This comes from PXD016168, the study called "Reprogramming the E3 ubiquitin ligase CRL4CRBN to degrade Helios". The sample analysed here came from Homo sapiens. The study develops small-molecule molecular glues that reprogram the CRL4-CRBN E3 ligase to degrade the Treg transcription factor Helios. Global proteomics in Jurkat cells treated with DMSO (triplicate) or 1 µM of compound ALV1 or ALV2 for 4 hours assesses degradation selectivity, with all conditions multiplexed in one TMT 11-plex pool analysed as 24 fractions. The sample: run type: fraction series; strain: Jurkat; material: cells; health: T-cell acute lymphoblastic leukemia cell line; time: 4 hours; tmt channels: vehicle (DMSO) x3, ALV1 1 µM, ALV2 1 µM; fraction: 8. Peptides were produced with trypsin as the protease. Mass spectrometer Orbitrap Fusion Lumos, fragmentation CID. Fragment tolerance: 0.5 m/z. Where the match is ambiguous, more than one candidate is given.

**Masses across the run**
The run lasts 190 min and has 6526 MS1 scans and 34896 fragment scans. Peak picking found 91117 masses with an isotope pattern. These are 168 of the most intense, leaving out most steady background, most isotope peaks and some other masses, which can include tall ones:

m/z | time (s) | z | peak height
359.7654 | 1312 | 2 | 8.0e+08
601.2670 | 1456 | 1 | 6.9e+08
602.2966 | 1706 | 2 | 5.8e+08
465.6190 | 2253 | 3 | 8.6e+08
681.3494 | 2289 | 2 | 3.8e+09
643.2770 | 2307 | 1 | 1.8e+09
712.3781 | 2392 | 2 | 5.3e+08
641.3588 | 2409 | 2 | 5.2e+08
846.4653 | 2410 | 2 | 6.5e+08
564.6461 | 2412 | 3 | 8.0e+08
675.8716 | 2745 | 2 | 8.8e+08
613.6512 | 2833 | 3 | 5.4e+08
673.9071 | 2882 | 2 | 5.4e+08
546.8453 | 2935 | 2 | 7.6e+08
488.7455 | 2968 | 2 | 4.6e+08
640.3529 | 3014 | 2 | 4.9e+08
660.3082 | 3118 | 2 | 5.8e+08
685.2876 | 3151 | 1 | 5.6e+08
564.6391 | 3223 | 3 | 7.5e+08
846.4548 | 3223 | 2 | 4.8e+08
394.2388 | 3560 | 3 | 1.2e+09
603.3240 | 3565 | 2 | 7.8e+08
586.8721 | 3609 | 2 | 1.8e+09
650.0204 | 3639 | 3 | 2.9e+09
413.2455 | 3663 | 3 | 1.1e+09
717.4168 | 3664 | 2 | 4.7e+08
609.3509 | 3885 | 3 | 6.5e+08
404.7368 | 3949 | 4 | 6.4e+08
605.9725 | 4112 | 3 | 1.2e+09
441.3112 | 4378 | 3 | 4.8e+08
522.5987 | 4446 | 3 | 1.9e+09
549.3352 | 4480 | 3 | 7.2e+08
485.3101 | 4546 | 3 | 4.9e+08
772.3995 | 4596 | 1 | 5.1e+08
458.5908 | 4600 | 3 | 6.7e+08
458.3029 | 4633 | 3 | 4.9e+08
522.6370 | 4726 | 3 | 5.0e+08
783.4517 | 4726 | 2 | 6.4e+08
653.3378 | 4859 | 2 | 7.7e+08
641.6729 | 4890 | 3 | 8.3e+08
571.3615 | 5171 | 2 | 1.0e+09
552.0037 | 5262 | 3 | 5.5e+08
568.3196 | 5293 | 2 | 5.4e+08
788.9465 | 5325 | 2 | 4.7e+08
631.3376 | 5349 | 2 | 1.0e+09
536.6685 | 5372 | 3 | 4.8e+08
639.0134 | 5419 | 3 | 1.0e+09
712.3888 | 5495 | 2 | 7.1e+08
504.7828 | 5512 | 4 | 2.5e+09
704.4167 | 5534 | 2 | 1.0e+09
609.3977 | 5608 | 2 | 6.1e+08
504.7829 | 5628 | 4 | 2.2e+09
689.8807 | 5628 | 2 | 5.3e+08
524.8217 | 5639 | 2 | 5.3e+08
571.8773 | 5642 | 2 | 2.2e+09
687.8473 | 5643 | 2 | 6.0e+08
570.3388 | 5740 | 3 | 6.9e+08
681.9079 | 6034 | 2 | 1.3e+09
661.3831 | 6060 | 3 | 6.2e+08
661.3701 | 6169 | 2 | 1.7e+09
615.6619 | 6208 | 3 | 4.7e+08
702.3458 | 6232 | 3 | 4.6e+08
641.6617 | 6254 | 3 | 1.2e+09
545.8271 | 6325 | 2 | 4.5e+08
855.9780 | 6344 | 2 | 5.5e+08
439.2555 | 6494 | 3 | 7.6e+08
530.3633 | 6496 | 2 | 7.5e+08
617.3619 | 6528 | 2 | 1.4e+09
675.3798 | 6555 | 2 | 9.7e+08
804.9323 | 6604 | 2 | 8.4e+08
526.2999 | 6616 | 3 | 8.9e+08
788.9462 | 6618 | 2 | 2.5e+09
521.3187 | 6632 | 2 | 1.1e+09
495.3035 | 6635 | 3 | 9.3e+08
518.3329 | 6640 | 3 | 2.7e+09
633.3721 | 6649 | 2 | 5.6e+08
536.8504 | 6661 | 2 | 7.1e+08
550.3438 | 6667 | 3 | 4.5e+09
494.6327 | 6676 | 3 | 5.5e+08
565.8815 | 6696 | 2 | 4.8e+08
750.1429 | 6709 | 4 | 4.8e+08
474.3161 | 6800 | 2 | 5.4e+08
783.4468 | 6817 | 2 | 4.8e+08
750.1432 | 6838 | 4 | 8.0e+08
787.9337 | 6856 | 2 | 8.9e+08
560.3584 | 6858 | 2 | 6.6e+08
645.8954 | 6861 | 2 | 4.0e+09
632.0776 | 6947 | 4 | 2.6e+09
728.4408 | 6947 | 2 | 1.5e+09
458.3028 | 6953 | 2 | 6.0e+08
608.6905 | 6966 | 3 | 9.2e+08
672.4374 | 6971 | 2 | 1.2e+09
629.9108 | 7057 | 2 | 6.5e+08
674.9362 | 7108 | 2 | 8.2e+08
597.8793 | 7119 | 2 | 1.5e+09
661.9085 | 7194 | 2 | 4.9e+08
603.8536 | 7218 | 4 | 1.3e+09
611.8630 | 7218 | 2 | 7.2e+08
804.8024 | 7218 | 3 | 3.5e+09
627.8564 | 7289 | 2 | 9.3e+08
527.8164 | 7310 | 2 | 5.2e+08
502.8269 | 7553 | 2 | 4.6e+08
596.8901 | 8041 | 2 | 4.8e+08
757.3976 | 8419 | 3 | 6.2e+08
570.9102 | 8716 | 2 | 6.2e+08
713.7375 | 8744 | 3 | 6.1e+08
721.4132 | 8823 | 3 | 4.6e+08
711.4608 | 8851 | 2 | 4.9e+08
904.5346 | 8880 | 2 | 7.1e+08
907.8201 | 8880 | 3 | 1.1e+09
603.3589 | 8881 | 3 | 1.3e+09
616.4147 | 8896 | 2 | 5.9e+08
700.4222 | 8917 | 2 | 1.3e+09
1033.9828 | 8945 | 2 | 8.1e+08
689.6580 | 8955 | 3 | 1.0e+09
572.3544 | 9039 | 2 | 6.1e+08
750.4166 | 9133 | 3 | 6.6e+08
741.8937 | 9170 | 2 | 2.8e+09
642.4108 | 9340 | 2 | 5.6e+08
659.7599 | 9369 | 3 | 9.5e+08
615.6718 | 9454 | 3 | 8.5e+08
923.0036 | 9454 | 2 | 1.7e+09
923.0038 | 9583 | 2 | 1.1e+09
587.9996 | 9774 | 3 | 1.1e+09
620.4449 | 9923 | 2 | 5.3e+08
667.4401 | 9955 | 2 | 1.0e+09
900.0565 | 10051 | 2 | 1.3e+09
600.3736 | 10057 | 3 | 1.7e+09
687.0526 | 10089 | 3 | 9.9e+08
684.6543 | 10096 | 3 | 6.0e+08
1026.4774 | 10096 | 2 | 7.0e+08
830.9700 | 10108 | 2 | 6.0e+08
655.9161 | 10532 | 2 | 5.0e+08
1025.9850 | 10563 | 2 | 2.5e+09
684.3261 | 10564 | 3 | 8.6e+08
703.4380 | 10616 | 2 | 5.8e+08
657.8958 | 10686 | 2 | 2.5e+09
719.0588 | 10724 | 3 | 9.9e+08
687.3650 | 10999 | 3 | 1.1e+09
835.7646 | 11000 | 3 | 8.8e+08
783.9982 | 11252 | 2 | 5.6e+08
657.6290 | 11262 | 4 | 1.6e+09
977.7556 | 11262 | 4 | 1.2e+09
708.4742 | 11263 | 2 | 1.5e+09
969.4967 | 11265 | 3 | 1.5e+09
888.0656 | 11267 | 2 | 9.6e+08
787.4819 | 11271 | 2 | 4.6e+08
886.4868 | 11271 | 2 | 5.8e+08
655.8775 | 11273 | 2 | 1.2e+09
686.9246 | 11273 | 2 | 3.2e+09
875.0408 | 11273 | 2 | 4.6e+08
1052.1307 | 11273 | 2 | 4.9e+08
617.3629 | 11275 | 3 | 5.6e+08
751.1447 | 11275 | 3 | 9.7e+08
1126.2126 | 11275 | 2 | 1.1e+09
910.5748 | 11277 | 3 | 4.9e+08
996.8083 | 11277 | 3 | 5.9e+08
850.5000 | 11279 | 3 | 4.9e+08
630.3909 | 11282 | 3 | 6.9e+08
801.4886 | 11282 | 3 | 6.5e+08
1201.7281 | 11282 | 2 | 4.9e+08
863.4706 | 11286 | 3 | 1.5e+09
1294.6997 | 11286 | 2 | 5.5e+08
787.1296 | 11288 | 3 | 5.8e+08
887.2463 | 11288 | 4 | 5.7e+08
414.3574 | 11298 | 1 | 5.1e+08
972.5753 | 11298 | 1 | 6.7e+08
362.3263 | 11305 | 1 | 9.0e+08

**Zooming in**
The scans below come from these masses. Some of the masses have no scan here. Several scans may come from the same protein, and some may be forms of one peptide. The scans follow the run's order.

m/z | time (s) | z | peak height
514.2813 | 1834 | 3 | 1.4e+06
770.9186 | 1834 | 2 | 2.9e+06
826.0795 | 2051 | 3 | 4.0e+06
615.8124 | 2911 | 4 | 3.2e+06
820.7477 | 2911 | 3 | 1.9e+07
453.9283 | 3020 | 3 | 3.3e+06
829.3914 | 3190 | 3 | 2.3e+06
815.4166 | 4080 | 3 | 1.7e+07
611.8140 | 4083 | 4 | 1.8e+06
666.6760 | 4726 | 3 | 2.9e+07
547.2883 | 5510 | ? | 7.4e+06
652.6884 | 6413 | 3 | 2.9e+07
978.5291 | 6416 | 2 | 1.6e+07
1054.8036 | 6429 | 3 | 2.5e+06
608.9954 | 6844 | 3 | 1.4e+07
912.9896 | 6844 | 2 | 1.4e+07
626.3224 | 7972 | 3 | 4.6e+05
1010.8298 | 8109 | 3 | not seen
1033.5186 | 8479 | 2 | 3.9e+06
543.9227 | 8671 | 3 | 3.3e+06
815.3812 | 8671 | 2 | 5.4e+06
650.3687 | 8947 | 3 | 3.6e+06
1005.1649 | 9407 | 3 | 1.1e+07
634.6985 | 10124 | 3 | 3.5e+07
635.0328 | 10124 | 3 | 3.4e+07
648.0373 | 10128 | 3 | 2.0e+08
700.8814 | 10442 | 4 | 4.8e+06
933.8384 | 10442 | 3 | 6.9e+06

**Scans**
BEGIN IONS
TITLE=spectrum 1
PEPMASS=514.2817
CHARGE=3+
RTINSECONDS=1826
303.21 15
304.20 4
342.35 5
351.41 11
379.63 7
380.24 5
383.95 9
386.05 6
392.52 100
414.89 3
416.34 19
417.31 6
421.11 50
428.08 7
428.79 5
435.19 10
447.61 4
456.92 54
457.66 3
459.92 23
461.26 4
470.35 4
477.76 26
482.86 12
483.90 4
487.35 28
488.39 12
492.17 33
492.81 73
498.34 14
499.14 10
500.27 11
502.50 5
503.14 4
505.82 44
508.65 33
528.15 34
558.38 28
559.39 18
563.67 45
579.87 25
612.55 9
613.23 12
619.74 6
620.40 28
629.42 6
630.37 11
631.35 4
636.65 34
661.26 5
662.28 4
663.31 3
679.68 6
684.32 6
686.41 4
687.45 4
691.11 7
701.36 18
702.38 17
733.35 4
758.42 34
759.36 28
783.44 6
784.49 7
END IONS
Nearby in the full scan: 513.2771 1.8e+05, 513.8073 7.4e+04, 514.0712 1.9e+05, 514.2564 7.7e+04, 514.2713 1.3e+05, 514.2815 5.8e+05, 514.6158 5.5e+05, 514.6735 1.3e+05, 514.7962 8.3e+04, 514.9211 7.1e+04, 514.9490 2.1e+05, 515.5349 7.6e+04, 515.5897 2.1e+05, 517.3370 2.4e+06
Shortlist:
#1 [+229.1629]-AEEAAGPGAAALQR (99%)
Source protein: BTB/POZ domain-containing protein 2 (BTBD2, Q9BX70)
Ion assignments: 303.21 is y2 | 392.52 is y8++ | 416.34 is y3 | 417.31 is y3 isotope | 421.11 is y9++ | 456.92 is b8++ | 470.35 is y4-NH3 | 487.35 is y4 | 488.39 is y4 isotope | 492.17 is b9++ or y11++ | 508.65 is precursor-H2O+++ | 528.15 is b10++ | 558.38 is y5 | 563.67 is b11++ | 629.42 is y6 | 630.37 is b4 | 631.35 is b4 isotope | 686.41 is y7 | 701.36 is b5 | 758.42 is b6 | 783.44 is y8

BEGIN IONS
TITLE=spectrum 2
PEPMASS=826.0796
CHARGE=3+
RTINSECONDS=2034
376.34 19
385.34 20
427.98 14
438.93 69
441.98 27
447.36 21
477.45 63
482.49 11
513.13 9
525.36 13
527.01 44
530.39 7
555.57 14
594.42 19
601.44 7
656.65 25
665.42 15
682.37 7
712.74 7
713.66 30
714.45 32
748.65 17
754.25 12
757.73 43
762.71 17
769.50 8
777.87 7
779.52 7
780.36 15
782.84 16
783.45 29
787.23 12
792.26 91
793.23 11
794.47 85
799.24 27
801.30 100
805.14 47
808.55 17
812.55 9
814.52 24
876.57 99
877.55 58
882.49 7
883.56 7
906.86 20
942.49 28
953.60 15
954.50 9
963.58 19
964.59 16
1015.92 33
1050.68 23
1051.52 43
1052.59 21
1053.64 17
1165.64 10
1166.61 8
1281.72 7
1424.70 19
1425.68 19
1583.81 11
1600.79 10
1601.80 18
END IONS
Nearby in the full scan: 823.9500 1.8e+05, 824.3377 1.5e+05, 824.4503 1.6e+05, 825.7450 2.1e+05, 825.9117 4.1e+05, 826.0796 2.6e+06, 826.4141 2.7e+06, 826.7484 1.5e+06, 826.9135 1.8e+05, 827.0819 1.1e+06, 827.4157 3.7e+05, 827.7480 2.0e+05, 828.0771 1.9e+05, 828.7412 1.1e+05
Shortlist:
#1 [+229.1629]-AHSPM[+15.9949]IAVGSDDSSPNAM[+15.9949]AK[+229.1629] (99%)
Source protein: Nucleoporin SEH1 (SEH1L, Q96EE3)
Ion assignments: 376.34 is y1 | 385.34 is b5++ | 438.93 is y6++ | 441.98 is b6++ | 447.36 is y2 | 477.45 is b7++ | 482.49 is y7++ | 525.36 is b3 | 527.01 is b8++ | 555.57 is b9++ | 594.42 is y3 | 656.65 is b11++ | 665.42 is y4 | 712.74 is y12++ | 748.65 is b13-H2O++ | 757.73 is b13++ | 762.71 is y13++ | 769.50 is b5 | 779.52 is y5 | 792.26 is b14-H2O++ | 801.30 is b14++ | 876.57 is y6 | 877.55 is y6 isotope | 882.49 is b6 | 906.86 is b16++ | 953.60 is b7 | 954.50 is b7 isotope | 963.58 is y7 | 1015.92 is b18++ | 1050.68 is y8 | 1165.64 is y9 | 1166.61 is y9 isotope | 1424.70 is y12 | 1425.68 is y12 isotope | 1600.79 is b14

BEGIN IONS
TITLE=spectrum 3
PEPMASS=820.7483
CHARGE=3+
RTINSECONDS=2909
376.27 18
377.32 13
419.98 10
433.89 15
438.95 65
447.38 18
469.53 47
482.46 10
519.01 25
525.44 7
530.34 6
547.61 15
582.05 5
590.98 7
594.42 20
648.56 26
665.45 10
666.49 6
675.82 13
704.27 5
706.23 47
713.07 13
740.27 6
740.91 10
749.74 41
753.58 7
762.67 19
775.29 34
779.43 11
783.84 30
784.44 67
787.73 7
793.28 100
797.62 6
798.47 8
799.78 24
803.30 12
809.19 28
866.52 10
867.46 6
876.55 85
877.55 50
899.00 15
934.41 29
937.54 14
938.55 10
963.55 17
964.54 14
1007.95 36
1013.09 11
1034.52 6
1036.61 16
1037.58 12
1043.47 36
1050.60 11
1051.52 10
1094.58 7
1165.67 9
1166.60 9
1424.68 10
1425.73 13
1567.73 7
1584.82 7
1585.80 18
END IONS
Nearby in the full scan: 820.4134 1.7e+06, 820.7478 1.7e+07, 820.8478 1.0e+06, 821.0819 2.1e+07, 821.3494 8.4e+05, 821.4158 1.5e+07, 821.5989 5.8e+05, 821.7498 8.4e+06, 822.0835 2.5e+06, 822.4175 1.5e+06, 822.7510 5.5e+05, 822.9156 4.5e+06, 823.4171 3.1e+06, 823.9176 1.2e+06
Against scan 2, this peptide measures about 15.99 Da lighter. Recurring here: that scan's y6++, y7, y7++, y8, y9, y12, y12++ and y13++. Moved by the same mass, divided by the ion's charge: that scan's b6 to 866.52, b6++ to 433.89, b7 to 937.54, b7++ to 469.53, b8++ to 519.01.
Shortlist:
#1 [+229.1629]-AHSPMIAVGSDDSSPNAM[+15.9949]AK[+229.1629] (99%)
Source protein: Nucleoporin SEH1 (SEH1L, Q96EE3)
Ion assignments: 376.27 is y1 | 433.89 is b6++ | 438.95 is y6++ | 447.38 is y2 | 469.53 is b7++ | 482.46 is y7++ | 519.01 is b8++ | 525.44 is b3 | 547.61 is b9++ | 582.05 is b10-H2O++ | 590.98 is b10++ | 594.42 is y3 | 648.56 is b11++ | 665.45 is y4 | 706.23 is b12++ | 713.07 is y12++ | 749.74 is b13++ | 762.67 is y13++ | 779.43 is y5 | 783.84 is b14-H2O++ | 793.28 is b14++ | 866.52 is b6 | 867.46 is b6 isotope | 876.55 is y6 | 877.55 is y6 isotope | 934.41 is b17++ | 937.54 is b7 | 938.55 is b7 isotope | 963.55 is y7 | 1007.95 is b18++ | 1036.61 is b8 | 1037.58 is b8 isotope | 1043.47 is b19++ | 1050.60 is y8 | 1165.67 is y9 | 1424.68 is y12 | 1584.82 is b14

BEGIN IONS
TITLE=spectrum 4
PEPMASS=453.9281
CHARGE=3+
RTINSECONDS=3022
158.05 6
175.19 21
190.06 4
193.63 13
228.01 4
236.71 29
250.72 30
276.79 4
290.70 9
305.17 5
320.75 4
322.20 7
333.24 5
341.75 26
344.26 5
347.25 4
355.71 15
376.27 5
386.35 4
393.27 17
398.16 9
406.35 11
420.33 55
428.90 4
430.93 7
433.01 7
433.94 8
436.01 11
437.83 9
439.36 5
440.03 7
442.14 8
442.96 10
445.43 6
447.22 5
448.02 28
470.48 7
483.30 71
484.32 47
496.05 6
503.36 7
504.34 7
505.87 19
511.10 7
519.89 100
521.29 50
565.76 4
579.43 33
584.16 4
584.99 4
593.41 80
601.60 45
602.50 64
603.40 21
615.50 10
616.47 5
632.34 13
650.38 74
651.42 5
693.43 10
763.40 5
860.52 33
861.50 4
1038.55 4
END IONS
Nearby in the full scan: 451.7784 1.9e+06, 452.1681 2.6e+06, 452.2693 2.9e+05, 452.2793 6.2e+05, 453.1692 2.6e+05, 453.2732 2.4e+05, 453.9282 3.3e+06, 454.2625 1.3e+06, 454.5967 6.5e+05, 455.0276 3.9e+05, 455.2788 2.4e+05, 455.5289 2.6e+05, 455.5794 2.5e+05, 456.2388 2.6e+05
Shortlist:
#1 [+229.1629]-RNPLEQAFR (99%)
Source protein: Fatty acyl-CoA reductase 1 (FAR1, Q8WVX9)
Ion assignments: 175.19 is y1 | 193.63 is b1++ | 250.72 is b2++ | 305.17 is y2-NH3 | 322.20 is y2 | 355.71 is b4++ | 376.27 is y3-NH3 | 386.35 is b1 | 393.27 is y3 | 420.33 is b5++ | 430.93 is y7++ | 448.02 is precursor-H2O+++ | 483.30 is b2-NH3 | 504.34 is y4-NH3 | 519.89 is b7++ | 521.29 is y4 | 579.43 is b3-H2O | 593.41 is b8++ | 632.34 is y5-H2O | 650.38 is y5 | 651.42 is y5 isotope | 693.43 is b4-NH3 | 763.40 is y6 | 860.52 is y7 | 861.50 is y7 isotope | 1038.55 is b7

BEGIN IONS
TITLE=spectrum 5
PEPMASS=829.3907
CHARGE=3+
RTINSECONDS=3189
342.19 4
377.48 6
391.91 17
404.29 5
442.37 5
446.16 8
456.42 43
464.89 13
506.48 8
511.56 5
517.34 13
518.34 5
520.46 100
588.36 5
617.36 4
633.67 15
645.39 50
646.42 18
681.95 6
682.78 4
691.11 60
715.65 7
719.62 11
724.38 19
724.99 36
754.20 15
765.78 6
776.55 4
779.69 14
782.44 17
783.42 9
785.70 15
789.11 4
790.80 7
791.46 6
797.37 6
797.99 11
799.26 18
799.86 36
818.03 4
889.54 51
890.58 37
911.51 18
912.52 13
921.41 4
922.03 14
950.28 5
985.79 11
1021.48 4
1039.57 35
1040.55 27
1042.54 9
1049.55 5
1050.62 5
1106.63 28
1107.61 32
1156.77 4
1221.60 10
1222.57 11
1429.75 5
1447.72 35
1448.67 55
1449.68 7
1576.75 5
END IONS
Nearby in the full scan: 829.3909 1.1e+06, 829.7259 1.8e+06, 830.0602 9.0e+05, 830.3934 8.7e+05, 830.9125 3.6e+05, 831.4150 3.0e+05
Shortlist:
#1 [+229.1629]-SEAQHEQPEDGC[+57.0215]PFGALTQR (99%)
Source protein: Transcriptional adapter 3 (TADA3, O75528)
Ion assignments: 391.91 is b5++ | 404.29 is y3 | 446.16 is b2 | 456.42 is b6++ | 517.34 is y4 or b3 | 520.46 is b7++ | 588.36 is y5 | 617.36 is a4 | 633.67 is b9++ | 645.39 is y6 or b4 | 681.95 is b10-H2O++ | 691.11 is b10++ | 719.62 is b11++ | 724.38 is y13++ or y19+++ | 782.44 is b5 | 783.42 is b5 isotope | 799.26 is b12++ | 889.54 is y8 | 890.58 is y8 isotope | 911.51 is b6 | 912.52 is b6 isotope | 985.79 is y17++ or b16++ | 1039.57 is b7 | 1040.55 is b7 isotope | 1049.55 is y9 | 1106.63 is y10 | 1156.77 is b19++ | 1221.60 is y11 | 1429.75 is y13-H2O | 1447.72 is y13

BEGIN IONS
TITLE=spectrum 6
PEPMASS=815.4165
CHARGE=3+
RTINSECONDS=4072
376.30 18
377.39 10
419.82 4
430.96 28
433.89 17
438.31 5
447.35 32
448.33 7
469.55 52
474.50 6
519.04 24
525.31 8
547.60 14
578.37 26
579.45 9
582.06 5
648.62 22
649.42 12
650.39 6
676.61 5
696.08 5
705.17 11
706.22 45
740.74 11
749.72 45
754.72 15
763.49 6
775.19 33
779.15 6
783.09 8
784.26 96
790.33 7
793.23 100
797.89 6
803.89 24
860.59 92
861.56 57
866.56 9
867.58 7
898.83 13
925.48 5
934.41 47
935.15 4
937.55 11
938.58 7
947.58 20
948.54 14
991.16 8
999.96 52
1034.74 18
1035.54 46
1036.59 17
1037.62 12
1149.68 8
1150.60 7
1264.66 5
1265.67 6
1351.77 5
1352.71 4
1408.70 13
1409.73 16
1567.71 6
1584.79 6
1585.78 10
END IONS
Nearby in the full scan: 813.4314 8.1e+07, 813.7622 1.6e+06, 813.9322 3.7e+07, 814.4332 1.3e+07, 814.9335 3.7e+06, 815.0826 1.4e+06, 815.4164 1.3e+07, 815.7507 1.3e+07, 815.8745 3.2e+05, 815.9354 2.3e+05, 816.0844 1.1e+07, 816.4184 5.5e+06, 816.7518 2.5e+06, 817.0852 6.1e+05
Compared with scan 3, the neutral mass is about 16.00 Da lighter. The peaks in common include that scan's b11++, b12++, b13++, b14, b14++, b17++, y1 and y2. Moved by the same mass, divided by the ion's charge: scan 3's b18++ to 999.96, y3 to 578.37, y4 to 649.42, y5 to 763.49, y6 to 860.59.
Shortlist:
#1 [+229.1629]-AHSPMIAVGSDDSSPNAMAK[+229.1629] (99%)
Source protein: Nucleoporin SEH1 (SEH1L, Q96EE3)
Ion assignments: 376.30 is y1 | 430.96 is y6++ | 433.89 is b6++ | 438.31 is b2 | 447.35 is y2 | 448.33 is y2 isotope | 469.55 is b7++ | 474.50 is y7++ | 519.04 is b8++ | 525.31 is b3 | 547.60 is b9++ | 578.37 is y3 | 579.45 is y3 isotope | 582.06 is b10-H2O++ | 648.62 is b11++ | 649.42 is y4 | 650.39 is y4 isotope | 676.61 is y11++ | 696.08 is y12-H2O++ | 705.17 is y12++ | 706.22 is b12++ | 749.72 is b13++ | 754.72 is y13++ | 763.49 is y5 | 793.23 is b14++ | 860.59 is y6 | 861.56 is y6 isotope | 866.56 is b6 | 898.83 is b16++ | 934.41 is b17++ | 937.55 is b7 | 938.58 is b7 isotope | 947.58 is y7 | 948.54 is y7 isotope | 999.96 is b18++ | 1034.74 is y8 or b19++ | 1149.68 is y9 | 1150.60 is y9 isotope | 1264.66 is y10 | 1351.77 is y11 | 1352.71 is y11 isotope | 1408.70 is y12 | 1584.79 is b14

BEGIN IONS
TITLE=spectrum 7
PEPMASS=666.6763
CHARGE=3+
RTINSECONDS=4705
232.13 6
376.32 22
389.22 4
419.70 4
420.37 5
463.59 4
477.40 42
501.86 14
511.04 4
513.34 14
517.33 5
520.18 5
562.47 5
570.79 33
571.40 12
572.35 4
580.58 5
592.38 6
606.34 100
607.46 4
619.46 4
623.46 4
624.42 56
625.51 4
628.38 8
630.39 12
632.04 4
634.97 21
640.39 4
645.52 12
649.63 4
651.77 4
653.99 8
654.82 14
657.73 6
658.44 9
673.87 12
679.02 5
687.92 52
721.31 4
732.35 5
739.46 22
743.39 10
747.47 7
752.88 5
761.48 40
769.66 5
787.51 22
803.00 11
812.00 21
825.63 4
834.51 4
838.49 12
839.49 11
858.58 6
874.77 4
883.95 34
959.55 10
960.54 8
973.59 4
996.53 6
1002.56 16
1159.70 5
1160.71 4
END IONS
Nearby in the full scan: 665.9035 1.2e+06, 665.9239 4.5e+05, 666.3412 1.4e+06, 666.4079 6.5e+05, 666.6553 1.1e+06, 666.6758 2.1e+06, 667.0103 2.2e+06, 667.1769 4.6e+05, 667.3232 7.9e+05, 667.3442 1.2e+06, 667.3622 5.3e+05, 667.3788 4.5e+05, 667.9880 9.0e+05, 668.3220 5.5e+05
Shortlist:
#1 [+229.1629]-HFNDPNADAYFTK[+229.1629] (99%)
Source protein: PAN2-PAN3 deadenylation complex subunit PAN3 (PAN3, Q58A45)
Ion assignments: 376.32 is y1 | 477.40 is y2 | 513.34 is b7++ | 570.79 is b8++ | 606.34 is b9++ | 624.42 is y3 | 625.51 is y3 isotope | 628.38 is b3 or y9++ | 687.92 is b10++ | 743.39 is b4 | 761.48 is b11++ | 787.51 is y4 | 803.00 is b12-H2O++ | 812.00 is b12++ | 858.58 is y5 | 973.59 is y6

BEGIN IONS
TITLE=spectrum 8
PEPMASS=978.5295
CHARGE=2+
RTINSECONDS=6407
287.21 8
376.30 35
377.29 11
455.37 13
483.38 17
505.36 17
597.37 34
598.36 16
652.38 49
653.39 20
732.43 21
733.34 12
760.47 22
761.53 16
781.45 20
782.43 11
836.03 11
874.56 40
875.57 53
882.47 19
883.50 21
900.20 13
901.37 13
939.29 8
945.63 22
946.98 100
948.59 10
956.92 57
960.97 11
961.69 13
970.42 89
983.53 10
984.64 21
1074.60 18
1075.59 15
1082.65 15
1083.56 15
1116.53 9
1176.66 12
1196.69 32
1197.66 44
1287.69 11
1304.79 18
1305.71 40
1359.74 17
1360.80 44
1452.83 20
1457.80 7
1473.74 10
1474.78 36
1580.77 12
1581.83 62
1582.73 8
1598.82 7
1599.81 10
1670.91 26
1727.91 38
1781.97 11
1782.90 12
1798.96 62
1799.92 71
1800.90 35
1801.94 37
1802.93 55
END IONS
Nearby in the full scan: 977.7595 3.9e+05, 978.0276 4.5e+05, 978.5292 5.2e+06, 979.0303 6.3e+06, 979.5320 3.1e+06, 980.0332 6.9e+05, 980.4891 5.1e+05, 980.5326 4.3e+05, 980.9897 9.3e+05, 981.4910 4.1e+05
Shortlist:
#1 [+229.1629]-GPVNYNVTTEFEK[+229.1629] (99%)
Source protein: GPALPP motifs-containing protein 1 (GPALPP1, Q8IXQ4)
Ion assignments: 287.21 is b1 | 376.30 is y1 | 377.29 is y1 isotope | 455.37 is a3 | 483.38 is b3 | 505.36 is y2 | 597.37 is b4 | 598.36 is b4 isotope | 652.38 is y3 | 653.39 is y3 isotope | 732.43 is a5 | 760.47 is b5 | 781.45 is y4 | 782.43 is y4 isotope | 874.56 is b6 | 882.47 is y5 | 970.42 is precursor-NH3++ | 983.53 is y6 | 1074.60 is b8 | 1075.59 is b8 isotope | 1082.65 is y7 | 1196.69 is y8 | 1287.69 is b10-NH3 | 1304.79 is b10 | 1359.74 is y9 | 1473.74 is y10 | 1580.77 is b12

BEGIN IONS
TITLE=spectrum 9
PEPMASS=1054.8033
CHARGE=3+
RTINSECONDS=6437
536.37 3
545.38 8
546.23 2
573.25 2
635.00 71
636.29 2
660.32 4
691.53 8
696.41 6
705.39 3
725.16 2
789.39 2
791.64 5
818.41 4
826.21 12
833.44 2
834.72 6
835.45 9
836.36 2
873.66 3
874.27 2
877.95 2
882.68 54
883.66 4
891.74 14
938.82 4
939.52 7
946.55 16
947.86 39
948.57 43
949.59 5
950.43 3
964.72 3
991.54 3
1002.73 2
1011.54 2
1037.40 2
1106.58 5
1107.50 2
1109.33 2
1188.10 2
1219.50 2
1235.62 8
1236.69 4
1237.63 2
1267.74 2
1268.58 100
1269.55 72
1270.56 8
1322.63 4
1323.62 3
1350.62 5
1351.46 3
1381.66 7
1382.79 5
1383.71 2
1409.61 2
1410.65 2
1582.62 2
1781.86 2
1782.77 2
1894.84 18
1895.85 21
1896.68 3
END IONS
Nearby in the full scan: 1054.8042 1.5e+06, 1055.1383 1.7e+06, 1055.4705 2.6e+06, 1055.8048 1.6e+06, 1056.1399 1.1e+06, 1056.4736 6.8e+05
Shortlist:
#1 [+229.1629]-DTVC[+57.0215]QIC[+57.0215]ESSGDSLIPC[+57.0215]EGEC[+57.0215]C[+57.0215]K[+229.1629] (99%)
Source protein: Histone-lysine N-methyltransferase NSD3 (NSD3, Q9BZ95)
Ion assignments: 536.37 is y2 | 545.38 is b3 | 546.23 is b3 isotope | 635.00 is y8++ | 691.53 is y9++ | 696.41 is y3 | 705.39 is b4 | 826.21 is b13-H2O++ | 833.44 is b5 | 882.68 is b14-H2O++ | 891.74 is b14++ | 946.55 is b6 | 947.86 is b15++ | 964.72 is y15++ | 1011.54 is y6 | 1106.58 is b7 | 1107.50 is b7 isotope | 1235.62 is b8 | 1236.69 is b8 isotope | 1268.58 is y8 | 1269.55 is y8 isotope | 1322.63 is b9 | 1323.62 is b9 isotope | 1381.66 is y9 | 1382.79 is y9 isotope | 1781.86 is b14 | 1782.77 is b14 isotope | 1894.84 is b15 | 1895.85 is b15 isotope

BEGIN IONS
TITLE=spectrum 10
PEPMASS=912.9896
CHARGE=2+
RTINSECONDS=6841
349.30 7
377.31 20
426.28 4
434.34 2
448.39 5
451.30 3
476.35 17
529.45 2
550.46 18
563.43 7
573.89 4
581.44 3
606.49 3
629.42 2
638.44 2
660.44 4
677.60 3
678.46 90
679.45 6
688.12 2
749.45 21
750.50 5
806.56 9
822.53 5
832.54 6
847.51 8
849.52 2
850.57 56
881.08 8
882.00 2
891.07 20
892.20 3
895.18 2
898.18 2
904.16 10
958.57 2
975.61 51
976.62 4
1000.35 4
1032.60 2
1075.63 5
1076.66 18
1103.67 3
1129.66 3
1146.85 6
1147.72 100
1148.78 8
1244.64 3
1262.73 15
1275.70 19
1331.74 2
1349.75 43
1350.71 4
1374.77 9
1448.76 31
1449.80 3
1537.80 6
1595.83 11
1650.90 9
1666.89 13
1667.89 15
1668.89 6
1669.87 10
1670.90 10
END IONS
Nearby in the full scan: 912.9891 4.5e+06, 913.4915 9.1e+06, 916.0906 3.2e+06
Shortlist:
#1 [+229.1629]-FVSDATPQAEVYLR (99%)
Source protein: TBC1 domain family member 7 (TBC1D7, Q9P0N9)
Ion assignments: 349.30 is a1 | 377.31 is b1 | 434.34 is y3-NH3 | 448.39 is a2 | 451.30 is y3 | 476.35 is b2 | 550.46 is y4 | 563.43 is b3 | 660.44 is b4-H2O | 678.46 is b4 | 679.45 is y5 | 749.45 is b5 | 750.50 is y6 | 822.53 is a6 | 832.54 is b6-H2O | 850.57 is b6 | 904.16 is precursor-H2O++ | 958.57 is y8-NH3 | 975.61 is y8 | 976.62 is y8 isotope | 1075.63 is b8 | 1076.66 is y9 | 1147.72 is y10 | 1148.78 is y10 isotope | 1244.64 is y11-H2O | 1262.73 is y11 | 1275.70 is b10 | 1331.74 is y12-H2O | 1349.75 is y12 | 1350.71 is y12 isotope | 1374.77 is b11 | 1448.76 is y13 | 1449.80 is y13 isotope | 1537.80 is b12 | 1650.90 is b13

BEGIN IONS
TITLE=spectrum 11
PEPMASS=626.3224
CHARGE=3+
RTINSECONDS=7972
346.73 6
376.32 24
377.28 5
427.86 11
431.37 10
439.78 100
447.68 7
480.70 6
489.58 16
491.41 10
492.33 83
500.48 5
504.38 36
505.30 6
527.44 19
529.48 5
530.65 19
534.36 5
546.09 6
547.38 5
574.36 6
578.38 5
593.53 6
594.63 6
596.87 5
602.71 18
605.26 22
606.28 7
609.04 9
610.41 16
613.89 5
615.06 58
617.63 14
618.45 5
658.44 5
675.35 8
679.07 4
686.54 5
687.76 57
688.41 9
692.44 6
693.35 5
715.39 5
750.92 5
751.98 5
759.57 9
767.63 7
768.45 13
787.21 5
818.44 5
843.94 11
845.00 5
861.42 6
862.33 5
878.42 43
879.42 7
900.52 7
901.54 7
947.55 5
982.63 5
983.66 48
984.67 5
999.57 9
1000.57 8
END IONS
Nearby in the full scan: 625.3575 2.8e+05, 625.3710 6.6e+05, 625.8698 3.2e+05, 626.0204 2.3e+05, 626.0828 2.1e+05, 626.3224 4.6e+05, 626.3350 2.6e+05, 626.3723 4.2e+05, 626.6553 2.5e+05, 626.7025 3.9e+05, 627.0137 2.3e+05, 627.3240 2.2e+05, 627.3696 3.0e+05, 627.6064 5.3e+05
Shortlist:
#1 TAAVWEEIVGESNDK[+229.1629] (99%)
Source protein: Nucleoporin SEH1 (SEH1L, Q96EE3)
Ion assignments: 376.32 is y1 | 377.28 is y1 isotope | 439.78 is y6++ | 489.58 is y7++ | 491.41 is y2 | 605.26 is y3 | 606.28 is y3 isotope | 610.41 is y9++ | 658.44 is b6 | 692.44 is y4 | 843.94 is y13-H2O++ | 878.42 is y6 | 879.42 is y6 isotope | 900.52 is b8 | 999.57 is b9

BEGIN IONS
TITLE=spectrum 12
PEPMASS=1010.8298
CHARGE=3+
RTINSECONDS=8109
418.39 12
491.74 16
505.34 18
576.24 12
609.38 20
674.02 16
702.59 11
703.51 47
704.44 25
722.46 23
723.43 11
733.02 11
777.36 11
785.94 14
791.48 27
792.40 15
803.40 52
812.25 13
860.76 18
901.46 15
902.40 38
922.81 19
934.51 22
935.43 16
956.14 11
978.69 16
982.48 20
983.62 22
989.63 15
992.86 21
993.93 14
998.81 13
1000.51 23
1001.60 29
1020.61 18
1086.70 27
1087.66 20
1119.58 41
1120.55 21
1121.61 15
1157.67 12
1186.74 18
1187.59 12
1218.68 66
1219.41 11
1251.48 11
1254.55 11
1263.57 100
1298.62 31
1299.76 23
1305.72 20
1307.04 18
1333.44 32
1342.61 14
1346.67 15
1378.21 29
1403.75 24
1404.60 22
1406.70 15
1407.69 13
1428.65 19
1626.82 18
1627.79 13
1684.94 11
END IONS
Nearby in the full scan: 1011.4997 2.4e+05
Shortlist:
#1 [+229.1629]-AAAM[+15.9949]LPTVGEGYGYGPESELSQASAATR as its M+1 isotope (90%)
Source protein: RNA-binding protein 4B (RBM4B, Q9BQ04)
Ion assignments: 418.39 is y4 | 505.34 is y5 | 576.24 is y6 | 674.02 is y13++ | 702.59 is y14++ | 703.51 is b5 | 704.44 is y7 | 791.48 is y8 | 792.40 is y8 isotope | 803.40 is y16-H2O++ | 901.46 is b7 | 922.81 is y18++ | 1000.51 is b8 | 1119.58 is b20++ | 1186.74 is b10 | 1187.59 is b10 isotope | 1218.68 is b22-H2O++ | 1263.57 is b23++ | 1307.04 is b24++ | 1333.44 is b25-H2O++ | 1346.67 is y13 | 1403.75 is y14 | 1404.60 is y14 isotope | 1406.70 is b12 | 1407.69 is b12 isotope | 1626.82 is b14 | 1627.79 is b14 isotope

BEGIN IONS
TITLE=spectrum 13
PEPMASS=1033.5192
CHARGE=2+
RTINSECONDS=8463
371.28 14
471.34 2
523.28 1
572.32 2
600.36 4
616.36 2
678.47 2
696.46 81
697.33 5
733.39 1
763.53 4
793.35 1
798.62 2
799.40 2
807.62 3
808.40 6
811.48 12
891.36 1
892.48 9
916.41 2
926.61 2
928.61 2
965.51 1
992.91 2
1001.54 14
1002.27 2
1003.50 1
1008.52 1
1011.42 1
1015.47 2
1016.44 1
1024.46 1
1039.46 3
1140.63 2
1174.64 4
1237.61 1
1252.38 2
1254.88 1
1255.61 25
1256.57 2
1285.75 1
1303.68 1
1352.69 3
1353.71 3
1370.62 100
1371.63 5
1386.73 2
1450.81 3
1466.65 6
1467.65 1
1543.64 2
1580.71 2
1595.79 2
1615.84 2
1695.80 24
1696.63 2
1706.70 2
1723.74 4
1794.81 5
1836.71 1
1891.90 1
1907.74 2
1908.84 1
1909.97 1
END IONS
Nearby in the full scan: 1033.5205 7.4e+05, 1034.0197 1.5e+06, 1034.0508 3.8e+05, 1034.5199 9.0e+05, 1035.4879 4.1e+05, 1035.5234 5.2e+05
Shortlist:
#1 [+229.1629]-IQEYEFTDDPIDVPR (99%)
Source protein: Transcriptional adapter 3 (TADA3, O75528)
Ion assignments: 371.28 is y3 | 471.34 is b2 | 572.32 is a3 | 600.36 is b3 | 696.46 is y6 | 697.33 is y6 isotope | 763.53 is b4 | 811.48 is y7 | 892.48 is b5 | 1039.46 is b6 | 1140.63 is b7 | 1174.64 is y10 | 1237.61 is b8-H2O | 1255.61 is b8 | 1256.57 is b8 isotope | 1352.69 is b9-H2O | 1353.71 is b9-NH3 | 1370.62 is b9 | 1371.63 is b9 isotope | 1450.81 is b10-NH3 | 1466.65 is y12 | 1595.79 is y13 | 1695.80 is b12 | 1696.63 is b12 isotope | 1706.70 is y14-NH3 | 1723.74 is y14 | 1794.81 is b13 | 1891.90 is b14

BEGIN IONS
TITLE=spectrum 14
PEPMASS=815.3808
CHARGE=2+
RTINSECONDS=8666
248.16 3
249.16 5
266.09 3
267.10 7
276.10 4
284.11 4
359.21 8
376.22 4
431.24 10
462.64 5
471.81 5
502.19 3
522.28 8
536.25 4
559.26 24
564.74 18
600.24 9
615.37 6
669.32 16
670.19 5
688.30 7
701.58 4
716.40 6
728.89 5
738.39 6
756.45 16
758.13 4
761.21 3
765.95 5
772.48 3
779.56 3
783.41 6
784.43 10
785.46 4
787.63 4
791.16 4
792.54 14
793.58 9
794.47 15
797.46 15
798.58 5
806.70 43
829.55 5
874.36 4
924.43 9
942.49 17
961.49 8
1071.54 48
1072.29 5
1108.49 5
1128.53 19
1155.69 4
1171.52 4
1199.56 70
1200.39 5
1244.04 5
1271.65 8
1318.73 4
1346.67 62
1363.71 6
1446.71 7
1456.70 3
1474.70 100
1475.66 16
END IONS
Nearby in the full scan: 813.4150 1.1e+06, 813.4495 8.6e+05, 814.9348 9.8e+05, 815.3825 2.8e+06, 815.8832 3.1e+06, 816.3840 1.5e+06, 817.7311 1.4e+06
Shortlist:
#1 [+229.1629]-EYFSWEGAFQH (99%)
Source protein: Elongation factor 1-gamma (EEF1G, P26641)
Ion assignments: 266.09 is y2-H2O | 267.10 is y2-NH3 | 284.11 is y2 | 359.21 is b1 | 431.24 is y3 | 502.19 is y4 | 522.28 is b2 | 559.26 is y5 | 669.32 is b3 | 670.19 is b3 isotope | 688.30 is y6 | 738.39 is b4-H2O | 756.45 is b4 | 806.70 is precursor-H2O++ | 874.36 is y7 | 924.43 is b5-H2O | 942.49 is b5 | 961.49 is y8 | 1071.54 is b6 | 1108.49 is y9 | 1128.53 is b7 | 1199.56 is b8 | 1200.39 is b8 isotope | 1271.65 is y10 | 1318.73 is a9 | 1346.67 is b9 | 1446.71 is a10 | 1456.70 is b10-H2O | 1474.70 is b10 | 1475.66 is b10 isotope

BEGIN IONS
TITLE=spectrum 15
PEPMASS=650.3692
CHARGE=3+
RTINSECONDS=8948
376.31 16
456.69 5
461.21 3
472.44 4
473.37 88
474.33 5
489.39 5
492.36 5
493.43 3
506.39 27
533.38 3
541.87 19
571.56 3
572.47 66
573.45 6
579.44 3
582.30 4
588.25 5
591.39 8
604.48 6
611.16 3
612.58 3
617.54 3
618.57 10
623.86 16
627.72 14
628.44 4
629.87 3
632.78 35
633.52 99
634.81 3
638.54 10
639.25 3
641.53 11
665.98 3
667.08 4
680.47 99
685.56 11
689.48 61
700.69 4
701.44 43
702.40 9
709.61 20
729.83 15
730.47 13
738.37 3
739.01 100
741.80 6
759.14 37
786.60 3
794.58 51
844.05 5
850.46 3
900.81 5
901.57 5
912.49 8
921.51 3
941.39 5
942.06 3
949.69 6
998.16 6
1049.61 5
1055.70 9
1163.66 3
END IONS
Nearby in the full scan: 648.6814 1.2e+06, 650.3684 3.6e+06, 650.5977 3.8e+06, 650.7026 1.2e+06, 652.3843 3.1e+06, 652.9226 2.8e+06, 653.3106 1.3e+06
Shortlist:
#1 [+229.1629]-FGTEWAQNTIVPK[+229.1629] (99%)
Source protein: Serine/threonine-protein phosphatase 2A 65 kDa regulatory subunit A beta isoform (PPP2R1B, P30154)
Ion assignments: 376.31 is y1 | 473.37 is y2 | 474.33 is y2 isotope | 572.47 is y3 | 623.86 is b9-H2O++ | 632.78 is b9++ | 680.47 is b10-H2O++ | 685.56 is y4 | 689.48 is b10++ | 729.83 is b11-H2O++ | 739.01 is b11++ | 786.60 is y5 | 850.46 is b5 | 900.81 is y6 | 921.51 is b6 | 1049.61 is b7 | 1163.66 is b8

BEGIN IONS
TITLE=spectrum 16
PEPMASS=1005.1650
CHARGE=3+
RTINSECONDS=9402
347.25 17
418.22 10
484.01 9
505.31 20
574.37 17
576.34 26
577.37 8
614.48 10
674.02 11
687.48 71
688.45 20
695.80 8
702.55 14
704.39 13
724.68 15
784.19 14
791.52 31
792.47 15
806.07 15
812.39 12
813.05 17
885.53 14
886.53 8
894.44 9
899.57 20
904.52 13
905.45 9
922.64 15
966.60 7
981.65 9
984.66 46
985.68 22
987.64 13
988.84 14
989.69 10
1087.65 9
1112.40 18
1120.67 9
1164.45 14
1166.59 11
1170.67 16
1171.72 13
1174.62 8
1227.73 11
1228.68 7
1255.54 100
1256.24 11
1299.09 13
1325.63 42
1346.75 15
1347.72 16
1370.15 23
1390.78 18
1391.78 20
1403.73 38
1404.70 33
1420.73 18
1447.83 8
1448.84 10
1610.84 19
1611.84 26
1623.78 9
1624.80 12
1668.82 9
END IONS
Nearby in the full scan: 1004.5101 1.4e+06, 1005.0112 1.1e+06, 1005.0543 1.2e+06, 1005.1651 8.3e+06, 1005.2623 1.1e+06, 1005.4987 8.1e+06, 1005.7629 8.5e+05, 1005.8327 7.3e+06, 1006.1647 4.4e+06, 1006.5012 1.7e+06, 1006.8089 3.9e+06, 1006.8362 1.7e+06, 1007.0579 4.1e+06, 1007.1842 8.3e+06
Shortlist:
#1 [+229.1629]-AAAMLPTVGEGYGYGPESELSQASAATR (99%)
Source protein: RNA-binding protein 4B (RBM4B, Q9BQ04)
Ion assignments: 347.25 is y3 | 418.22 is y4 | 505.31 is y5 | 574.37 is b4 | 576.34 is y6 | 577.37 is y6 isotope | 614.48 is b11++ | 674.02 is y13++ | 687.48 is b5 | 688.45 is b5 isotope | 702.55 is y14++ | 704.39 is y7 | 784.19 is y15++ | 791.52 is y8 | 792.47 is y8 isotope | 806.07 is b14++ | 812.39 is y16++ | 885.53 is b7 | 904.52 is y9 | 905.45 is y9 isotope | 922.64 is y18++ | 966.60 is b8-H2O | 984.66 is b8 | 985.68 is b8 isotope | 1112.40 is b20++ | 1120.67 is y11 | 1164.45 is y23++ | 1170.67 is b10 | 1171.72 is b10 isotope | 1227.73 is b11 | 1228.68 is b11 isotope | 1255.54 is b23++ | 1325.63 is b25-H2O++ or b25-NH3++ | 1346.75 is y13 | 1390.78 is b12 | 1403.73 is y14 | 1404.70 is y14 isotope | 1447.83 is b13 | 1610.84 is b14 | 1623.78 is y16

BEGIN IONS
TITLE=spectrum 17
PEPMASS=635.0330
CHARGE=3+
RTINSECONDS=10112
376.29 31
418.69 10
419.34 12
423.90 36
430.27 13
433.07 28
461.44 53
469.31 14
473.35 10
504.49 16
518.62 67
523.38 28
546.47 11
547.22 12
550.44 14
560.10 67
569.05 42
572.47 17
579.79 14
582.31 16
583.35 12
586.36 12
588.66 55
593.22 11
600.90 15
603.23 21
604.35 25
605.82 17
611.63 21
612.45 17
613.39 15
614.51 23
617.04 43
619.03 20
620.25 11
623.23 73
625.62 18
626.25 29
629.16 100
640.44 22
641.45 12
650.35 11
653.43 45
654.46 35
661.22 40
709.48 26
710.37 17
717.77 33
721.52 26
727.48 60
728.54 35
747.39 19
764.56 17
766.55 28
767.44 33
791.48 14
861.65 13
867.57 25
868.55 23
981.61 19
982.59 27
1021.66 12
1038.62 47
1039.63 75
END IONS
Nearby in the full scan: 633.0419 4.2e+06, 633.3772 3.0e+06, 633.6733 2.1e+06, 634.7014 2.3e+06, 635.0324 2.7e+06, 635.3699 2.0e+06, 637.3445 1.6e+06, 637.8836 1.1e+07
Shortlist:
#1 [+229.1629]-LSPISHGNTIALFFR as its M+1 isotope (98%)
Source protein: Ribosome quality control complex subunit TCF25 (TCF25, Q9BQ70)
Ion assignments: 430.27 is b2 | 433.07 is b6++ | 461.44 is b7++ | 469.31 is y3 | 518.62 is b8++ | 569.05 is b9++ | 582.31 is y4 | 588.66 is y10++ | 625.62 is b10++ | 640.44 is b4 | 653.43 is y5 | 661.22 is b11++ | 709.48 is b5-H2O | 717.77 is b12++ | 727.48 is b5 | 728.54 is b5 isotope | 766.55 is y6 | 867.57 is y7 | 981.61 is y8 | 1038.62 is y9

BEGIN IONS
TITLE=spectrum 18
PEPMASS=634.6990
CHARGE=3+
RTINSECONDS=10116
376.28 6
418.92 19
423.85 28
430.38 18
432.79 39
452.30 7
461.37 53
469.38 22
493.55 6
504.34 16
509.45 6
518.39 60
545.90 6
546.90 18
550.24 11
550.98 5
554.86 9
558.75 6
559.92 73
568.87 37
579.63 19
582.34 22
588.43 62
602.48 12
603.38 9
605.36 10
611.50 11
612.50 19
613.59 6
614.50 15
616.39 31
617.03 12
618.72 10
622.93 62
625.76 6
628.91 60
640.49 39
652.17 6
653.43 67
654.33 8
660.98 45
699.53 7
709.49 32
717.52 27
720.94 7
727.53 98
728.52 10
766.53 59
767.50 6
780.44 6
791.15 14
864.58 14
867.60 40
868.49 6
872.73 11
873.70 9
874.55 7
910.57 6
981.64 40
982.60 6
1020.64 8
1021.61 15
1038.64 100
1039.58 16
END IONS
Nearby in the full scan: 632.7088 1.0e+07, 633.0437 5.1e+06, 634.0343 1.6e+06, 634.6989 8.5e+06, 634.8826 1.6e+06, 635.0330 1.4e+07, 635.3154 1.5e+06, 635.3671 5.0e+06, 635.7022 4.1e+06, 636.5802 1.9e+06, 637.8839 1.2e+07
Shortlist:
#1 [+229.1629]-LSPISHGNTIALFFR (99%)
Source protein: Ribosome quality control complex subunit TCF25 (TCF25, Q9BQ70)
Ion assignments: 430.38 is b2 | 432.79 is b6++ | 461.37 is b7++ | 469.38 is y3 | 518.39 is b8++ | 559.92 is b9-H2O++ | 568.87 is b9++ | 582.34 is y4 | 588.43 is y10++ | 612.50 is a4 | 628.91 is precursor-H2O+++ | 640.49 is b4 | 653.43 is y5 | 654.33 is y5 isotope | 660.98 is b11++ | 699.53 is a5 | 709.49 is b5-H2O | 717.52 is b12++ | 727.53 is b5 | 728.52 is b5 isotope | 766.53 is y6 | 767.50 is y6 isotope | 780.44 is y14++ | 791.15 is b13++ | 864.58 is b6 or b14++ | 867.60 is y7 | 868.49 is y7 isotope | 981.64 is y8 | 982.60 is y8 isotope | 1020.64 is y9-H2O | 1021.61 is y9-NH3 | 1038.64 is y9 | 1039.58 is y9 isotope

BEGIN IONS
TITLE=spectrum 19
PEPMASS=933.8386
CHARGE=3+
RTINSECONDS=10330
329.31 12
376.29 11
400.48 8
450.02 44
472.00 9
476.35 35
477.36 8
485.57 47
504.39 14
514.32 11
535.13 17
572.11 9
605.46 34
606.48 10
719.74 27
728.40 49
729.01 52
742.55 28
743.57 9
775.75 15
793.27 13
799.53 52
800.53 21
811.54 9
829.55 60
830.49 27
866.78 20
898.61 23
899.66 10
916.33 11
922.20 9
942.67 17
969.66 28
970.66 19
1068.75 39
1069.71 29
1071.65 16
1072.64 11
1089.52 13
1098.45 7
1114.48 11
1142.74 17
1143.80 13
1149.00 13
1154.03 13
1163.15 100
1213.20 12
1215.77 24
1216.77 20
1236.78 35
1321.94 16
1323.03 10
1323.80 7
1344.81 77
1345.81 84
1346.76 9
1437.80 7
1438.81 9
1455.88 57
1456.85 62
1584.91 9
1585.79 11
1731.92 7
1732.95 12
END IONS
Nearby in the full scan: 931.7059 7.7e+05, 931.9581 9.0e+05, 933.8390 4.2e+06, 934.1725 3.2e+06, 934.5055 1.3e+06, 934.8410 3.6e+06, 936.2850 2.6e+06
Shortlist:
#1 [+229.1629]-VFPPEVAVFEPSEAEISHTQK[+229.1629] (99%)
Source protein: T cell receptor beta chain MC.7.G5 (TRB, P0DTU4) (or a close relative)
Ion assignments: 329.31 is b1 | 376.29 is y1 | 400.48 is b5++ | 450.02 is b6++ | 472.00 is y6++ | 476.35 is b2 | 477.36 is b2 isotope | 485.57 is b7++ | 504.39 is y2 | 535.13 is b8++ | 572.11 is y8++ or y13-H2O+++ | 605.46 is y3 | 606.48 is y3 isotope | 728.40 is y11++ | 742.55 is y4 | 743.57 is y4 isotope | 775.75 is y19+++ | 793.27 is y12++ | 799.53 is b5 | 800.53 is b5 isotope | 811.54 is y5-H2O | 829.55 is y5 | 830.49 is y5 isotope | 866.78 is y13++ | 898.61 is b6 | 899.66 is b6 isotope | 916.33 is y14++ | 942.67 is y6 | 969.66 is b7 | 970.66 is b7 isotope | 1068.75 is b8 | 1069.71 is b8 isotope | 1071.65 is y7 | 1072.64 is y7 isotope | 1098.45 is b18++ | 1114.48 is y18++ | 1142.74 is y8 | 1143.80 is y8 isotope | 1149.00 is b19++ | 1215.77 is b9 | 1216.77 is b9 isotope | 1344.81 is b10 | 1437.80 is y11-H2O | 1438.81 is y11-NH3 | 1455.88 is y11 | 1456.85 is y11 isotope | 1584.91 is y12 | 1585.79 is y12 isotope | 1731.92 is y13

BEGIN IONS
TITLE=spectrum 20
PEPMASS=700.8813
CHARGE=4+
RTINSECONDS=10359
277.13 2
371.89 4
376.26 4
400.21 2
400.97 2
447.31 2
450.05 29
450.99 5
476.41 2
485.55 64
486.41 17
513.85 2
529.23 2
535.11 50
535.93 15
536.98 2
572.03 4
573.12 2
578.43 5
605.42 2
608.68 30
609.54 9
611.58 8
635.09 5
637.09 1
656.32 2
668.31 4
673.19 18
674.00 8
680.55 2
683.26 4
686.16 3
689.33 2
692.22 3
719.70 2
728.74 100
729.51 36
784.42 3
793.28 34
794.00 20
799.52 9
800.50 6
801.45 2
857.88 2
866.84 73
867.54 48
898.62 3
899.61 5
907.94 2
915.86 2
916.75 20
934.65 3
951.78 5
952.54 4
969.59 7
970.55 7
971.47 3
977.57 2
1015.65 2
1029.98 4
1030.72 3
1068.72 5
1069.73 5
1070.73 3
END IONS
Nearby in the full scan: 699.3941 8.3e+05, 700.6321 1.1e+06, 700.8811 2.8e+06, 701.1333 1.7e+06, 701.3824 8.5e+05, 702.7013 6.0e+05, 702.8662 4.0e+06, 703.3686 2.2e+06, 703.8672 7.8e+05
Shortlist:
#1 [+229.1629]-VFPPEVAVFEPSEAEISHTQK[+229.1629] as its M+1 isotope (99%)
Source protein: T cell receptor beta chain MC.7.G5 (TRB, P0DTU4) (or a close relative)
Ion assignments: 371.89 is y4++ | 376.26 is y1 | 450.05 is b6++ | 535.11 is b8++ | 608.68 is b9++ | 673.19 is b10++ | 728.74 is y11++ | 793.28 is y12++ | 799.52 is b5 | 866.84 is y13++ | 898.62 is b6 | 969.59 is b7 | 1068.72 is b8

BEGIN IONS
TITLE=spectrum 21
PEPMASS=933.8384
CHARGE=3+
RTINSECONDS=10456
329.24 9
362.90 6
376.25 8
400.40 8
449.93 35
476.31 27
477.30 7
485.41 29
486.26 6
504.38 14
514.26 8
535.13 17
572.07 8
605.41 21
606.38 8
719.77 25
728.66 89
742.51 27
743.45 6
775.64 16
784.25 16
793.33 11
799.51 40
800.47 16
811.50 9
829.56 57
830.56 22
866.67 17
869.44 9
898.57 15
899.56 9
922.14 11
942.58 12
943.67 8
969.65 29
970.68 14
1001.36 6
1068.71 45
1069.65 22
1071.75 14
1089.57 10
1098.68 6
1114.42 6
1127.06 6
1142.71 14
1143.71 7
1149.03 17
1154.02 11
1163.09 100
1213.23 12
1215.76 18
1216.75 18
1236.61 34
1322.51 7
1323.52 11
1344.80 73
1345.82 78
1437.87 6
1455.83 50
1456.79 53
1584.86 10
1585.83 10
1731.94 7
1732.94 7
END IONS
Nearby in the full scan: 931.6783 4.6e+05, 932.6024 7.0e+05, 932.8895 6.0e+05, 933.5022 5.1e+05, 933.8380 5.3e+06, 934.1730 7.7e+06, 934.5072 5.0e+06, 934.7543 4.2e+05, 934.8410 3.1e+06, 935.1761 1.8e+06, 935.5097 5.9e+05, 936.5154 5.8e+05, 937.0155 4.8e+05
The same precursor as scan 19, but 2 min later. Shared peaks include that scan's y11, y11++, y12, y12++, y13, y13++, y18++ and y19+++.
Shortlist:
#1 [+229.1629]-VFPPEVAVFEPSEAEISHTQK[+229.1629] (99%)
Source protein: T cell receptor beta chain MC.7.G5 (TRB, P0DTU4) (or a close relative)
Ion assignments: 329.24 is b1 | 376.25 is y1 | 400.40 is b5++ | 449.93 is b6++ | 476.31 is b2 | 477.30 is b2 isotope | 485.41 is b7++ | 504.38 is y2 | 605.41 is y3 | 606.38 is y3 isotope | 728.66 is y11++ | 742.51 is y4 | 743.45 is y4 isotope | 775.64 is y19+++ | 793.33 is y12++ | 799.51 is b5 | 800.47 is b5 isotope | 811.50 is y5-H2O | 829.56 is y5 | 830.56 is y5 isotope | 866.67 is y13++ | 898.57 is b6 | 899.56 is b6 isotope | 942.58 is y6 | 943.67 is y6 isotope | 969.65 is b7 | 970.68 is b7 isotope | 1001.36 is y16++ | 1068.71 is b8 | 1069.65 is b8 isotope | 1071.75 is y7 | 1114.42 is y18++ | 1142.71 is y8 | 1143.71 is y8 isotope | 1149.03 is b19++ | 1163.09 is y19++ | 1215.76 is b9 | 1236.61 is y20++ | 1344.80 is b10 | 1345.82 is b10 isotope | 1437.87 is y11-H2O | 1455.83 is y11 | 1456.79 is y11 isotope | 1584.86 is y12 | 1585.83 is y12 isotope | 1731.94 is y13 | 1732.94 is y13 isotope

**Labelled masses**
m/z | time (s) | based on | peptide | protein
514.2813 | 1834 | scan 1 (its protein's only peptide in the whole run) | [+229.1629]-AEEAAGPGAAALQR | BTBD2 (rests on one peptide)
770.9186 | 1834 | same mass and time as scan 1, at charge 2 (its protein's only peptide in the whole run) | [+229.1629]-AEEAAGPGAAALQR | BTBD2 (rests on one peptide)
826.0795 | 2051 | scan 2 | [+229.1629]-AHSPM[+15.9949]IAVGSDDSSPNAM[+15.9949]AK[+229.1629] | SEH1L
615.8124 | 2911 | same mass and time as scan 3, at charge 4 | [+229.1629]-AHSPMIAVGSDDSSPNAM[+15.9949]AK[+229.1629] | SEH1L
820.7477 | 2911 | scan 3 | [+229.1629]-AHSPMIAVGSDDSSPNAM[+15.9949]AK[+229.1629] | SEH1L
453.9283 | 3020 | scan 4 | [+229.1629]-RNPLEQAFR | FAR1
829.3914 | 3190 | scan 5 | [+229.1629]-SEAQHEQPEDGC[+57.0215]PFGALTQR | TADA3
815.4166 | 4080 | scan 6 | [+229.1629]-AHSPMIAVGSDDSSPNAMAK[+229.1629] | SEH1L
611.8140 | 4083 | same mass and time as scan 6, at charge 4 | [+229.1629]-AHSPMIAVGSDDSSPNAMAK[+229.1629] | SEH1L
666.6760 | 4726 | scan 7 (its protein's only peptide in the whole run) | [+229.1629]-HFNDPNADAYFTK[+229.1629] | PAN3 (rests on one peptide)
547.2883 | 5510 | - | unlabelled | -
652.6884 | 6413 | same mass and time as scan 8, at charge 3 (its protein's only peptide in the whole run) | [+229.1629]-GPVNYNVTTEFEK[+229.1629] | GPALPP1 (rests on one peptide)
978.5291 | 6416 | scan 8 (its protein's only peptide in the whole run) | [+229.1629]-GPVNYNVTTEFEK[+229.1629] | GPALPP1 (rests on one peptide)
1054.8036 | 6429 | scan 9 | [+229.1629]-DTVC[+57.0215]QIC[+57.0215]ESSGDSLIPC[+57.0215]EGEC[+57.0215]C[+57.0215]K[+229.1629] | NSD3
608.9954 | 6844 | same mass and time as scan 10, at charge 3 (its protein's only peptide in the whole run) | [+229.1629]-FVSDATPQAEVYLR | TBC1D7 (rests on one peptide)
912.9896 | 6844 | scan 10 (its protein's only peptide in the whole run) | [+229.1629]-FVSDATPQAEVYLR | TBC1D7 (rests on one peptide)
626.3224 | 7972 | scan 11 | TAAVWEEIVGESNDK[+229.1629] | SEH1L
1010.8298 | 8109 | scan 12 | [+229.1629]-AAAM[+15.9949]LPTVGEGYGYGPESELSQASAATR as its M+1 isotope | RBM4B
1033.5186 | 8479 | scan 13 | [+229.1629]-IQEYEFTDDPIDVPR | TADA3
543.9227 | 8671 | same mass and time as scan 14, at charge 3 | [+229.1629]-EYFSWEGAFQH | EEF1G
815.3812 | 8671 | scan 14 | [+229.1629]-EYFSWEGAFQH | EEF1G
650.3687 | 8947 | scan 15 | [+229.1629]-FGTEWAQNTIVPK[+229.1629] | PPP2R1B
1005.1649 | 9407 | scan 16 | [+229.1629]-AAAMLPTVGEGYGYGPESELSQASAATR | RBM4B
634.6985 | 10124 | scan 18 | [+229.1629]-LSPISHGNTIALFFR | TCF25
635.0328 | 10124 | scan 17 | [+229.1629]-LSPISHGNTIALFFR as its M+1 isotope | TCF25
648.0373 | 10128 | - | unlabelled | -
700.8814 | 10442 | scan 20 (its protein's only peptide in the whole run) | [+229.1629]-VFPPEVAVFEPSEAEISHTQK[+229.1629] as its M+1 isotope | TRB (or a close relative) (rests on one peptide)
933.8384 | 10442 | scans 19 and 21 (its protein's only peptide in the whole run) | [+229.1629]-VFPPEVAVFEPSEAEISHTQK[+229.1629] | TRB (or a close relative) (rests on one peptide)

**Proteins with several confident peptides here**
- Scans 2, 3, 6 and 11: 2 peptides of Nucleoporin SEH1 (SEH1L, Q96EE3). These scans cover residues 82-96 and 177-196 of its 360 residues.
- Scans 5 and 13: 2 peptides of Transcriptional adapter 3 (TADA3, O75528). These scans cover residues 130-144 and 244-263 of its 432 residues.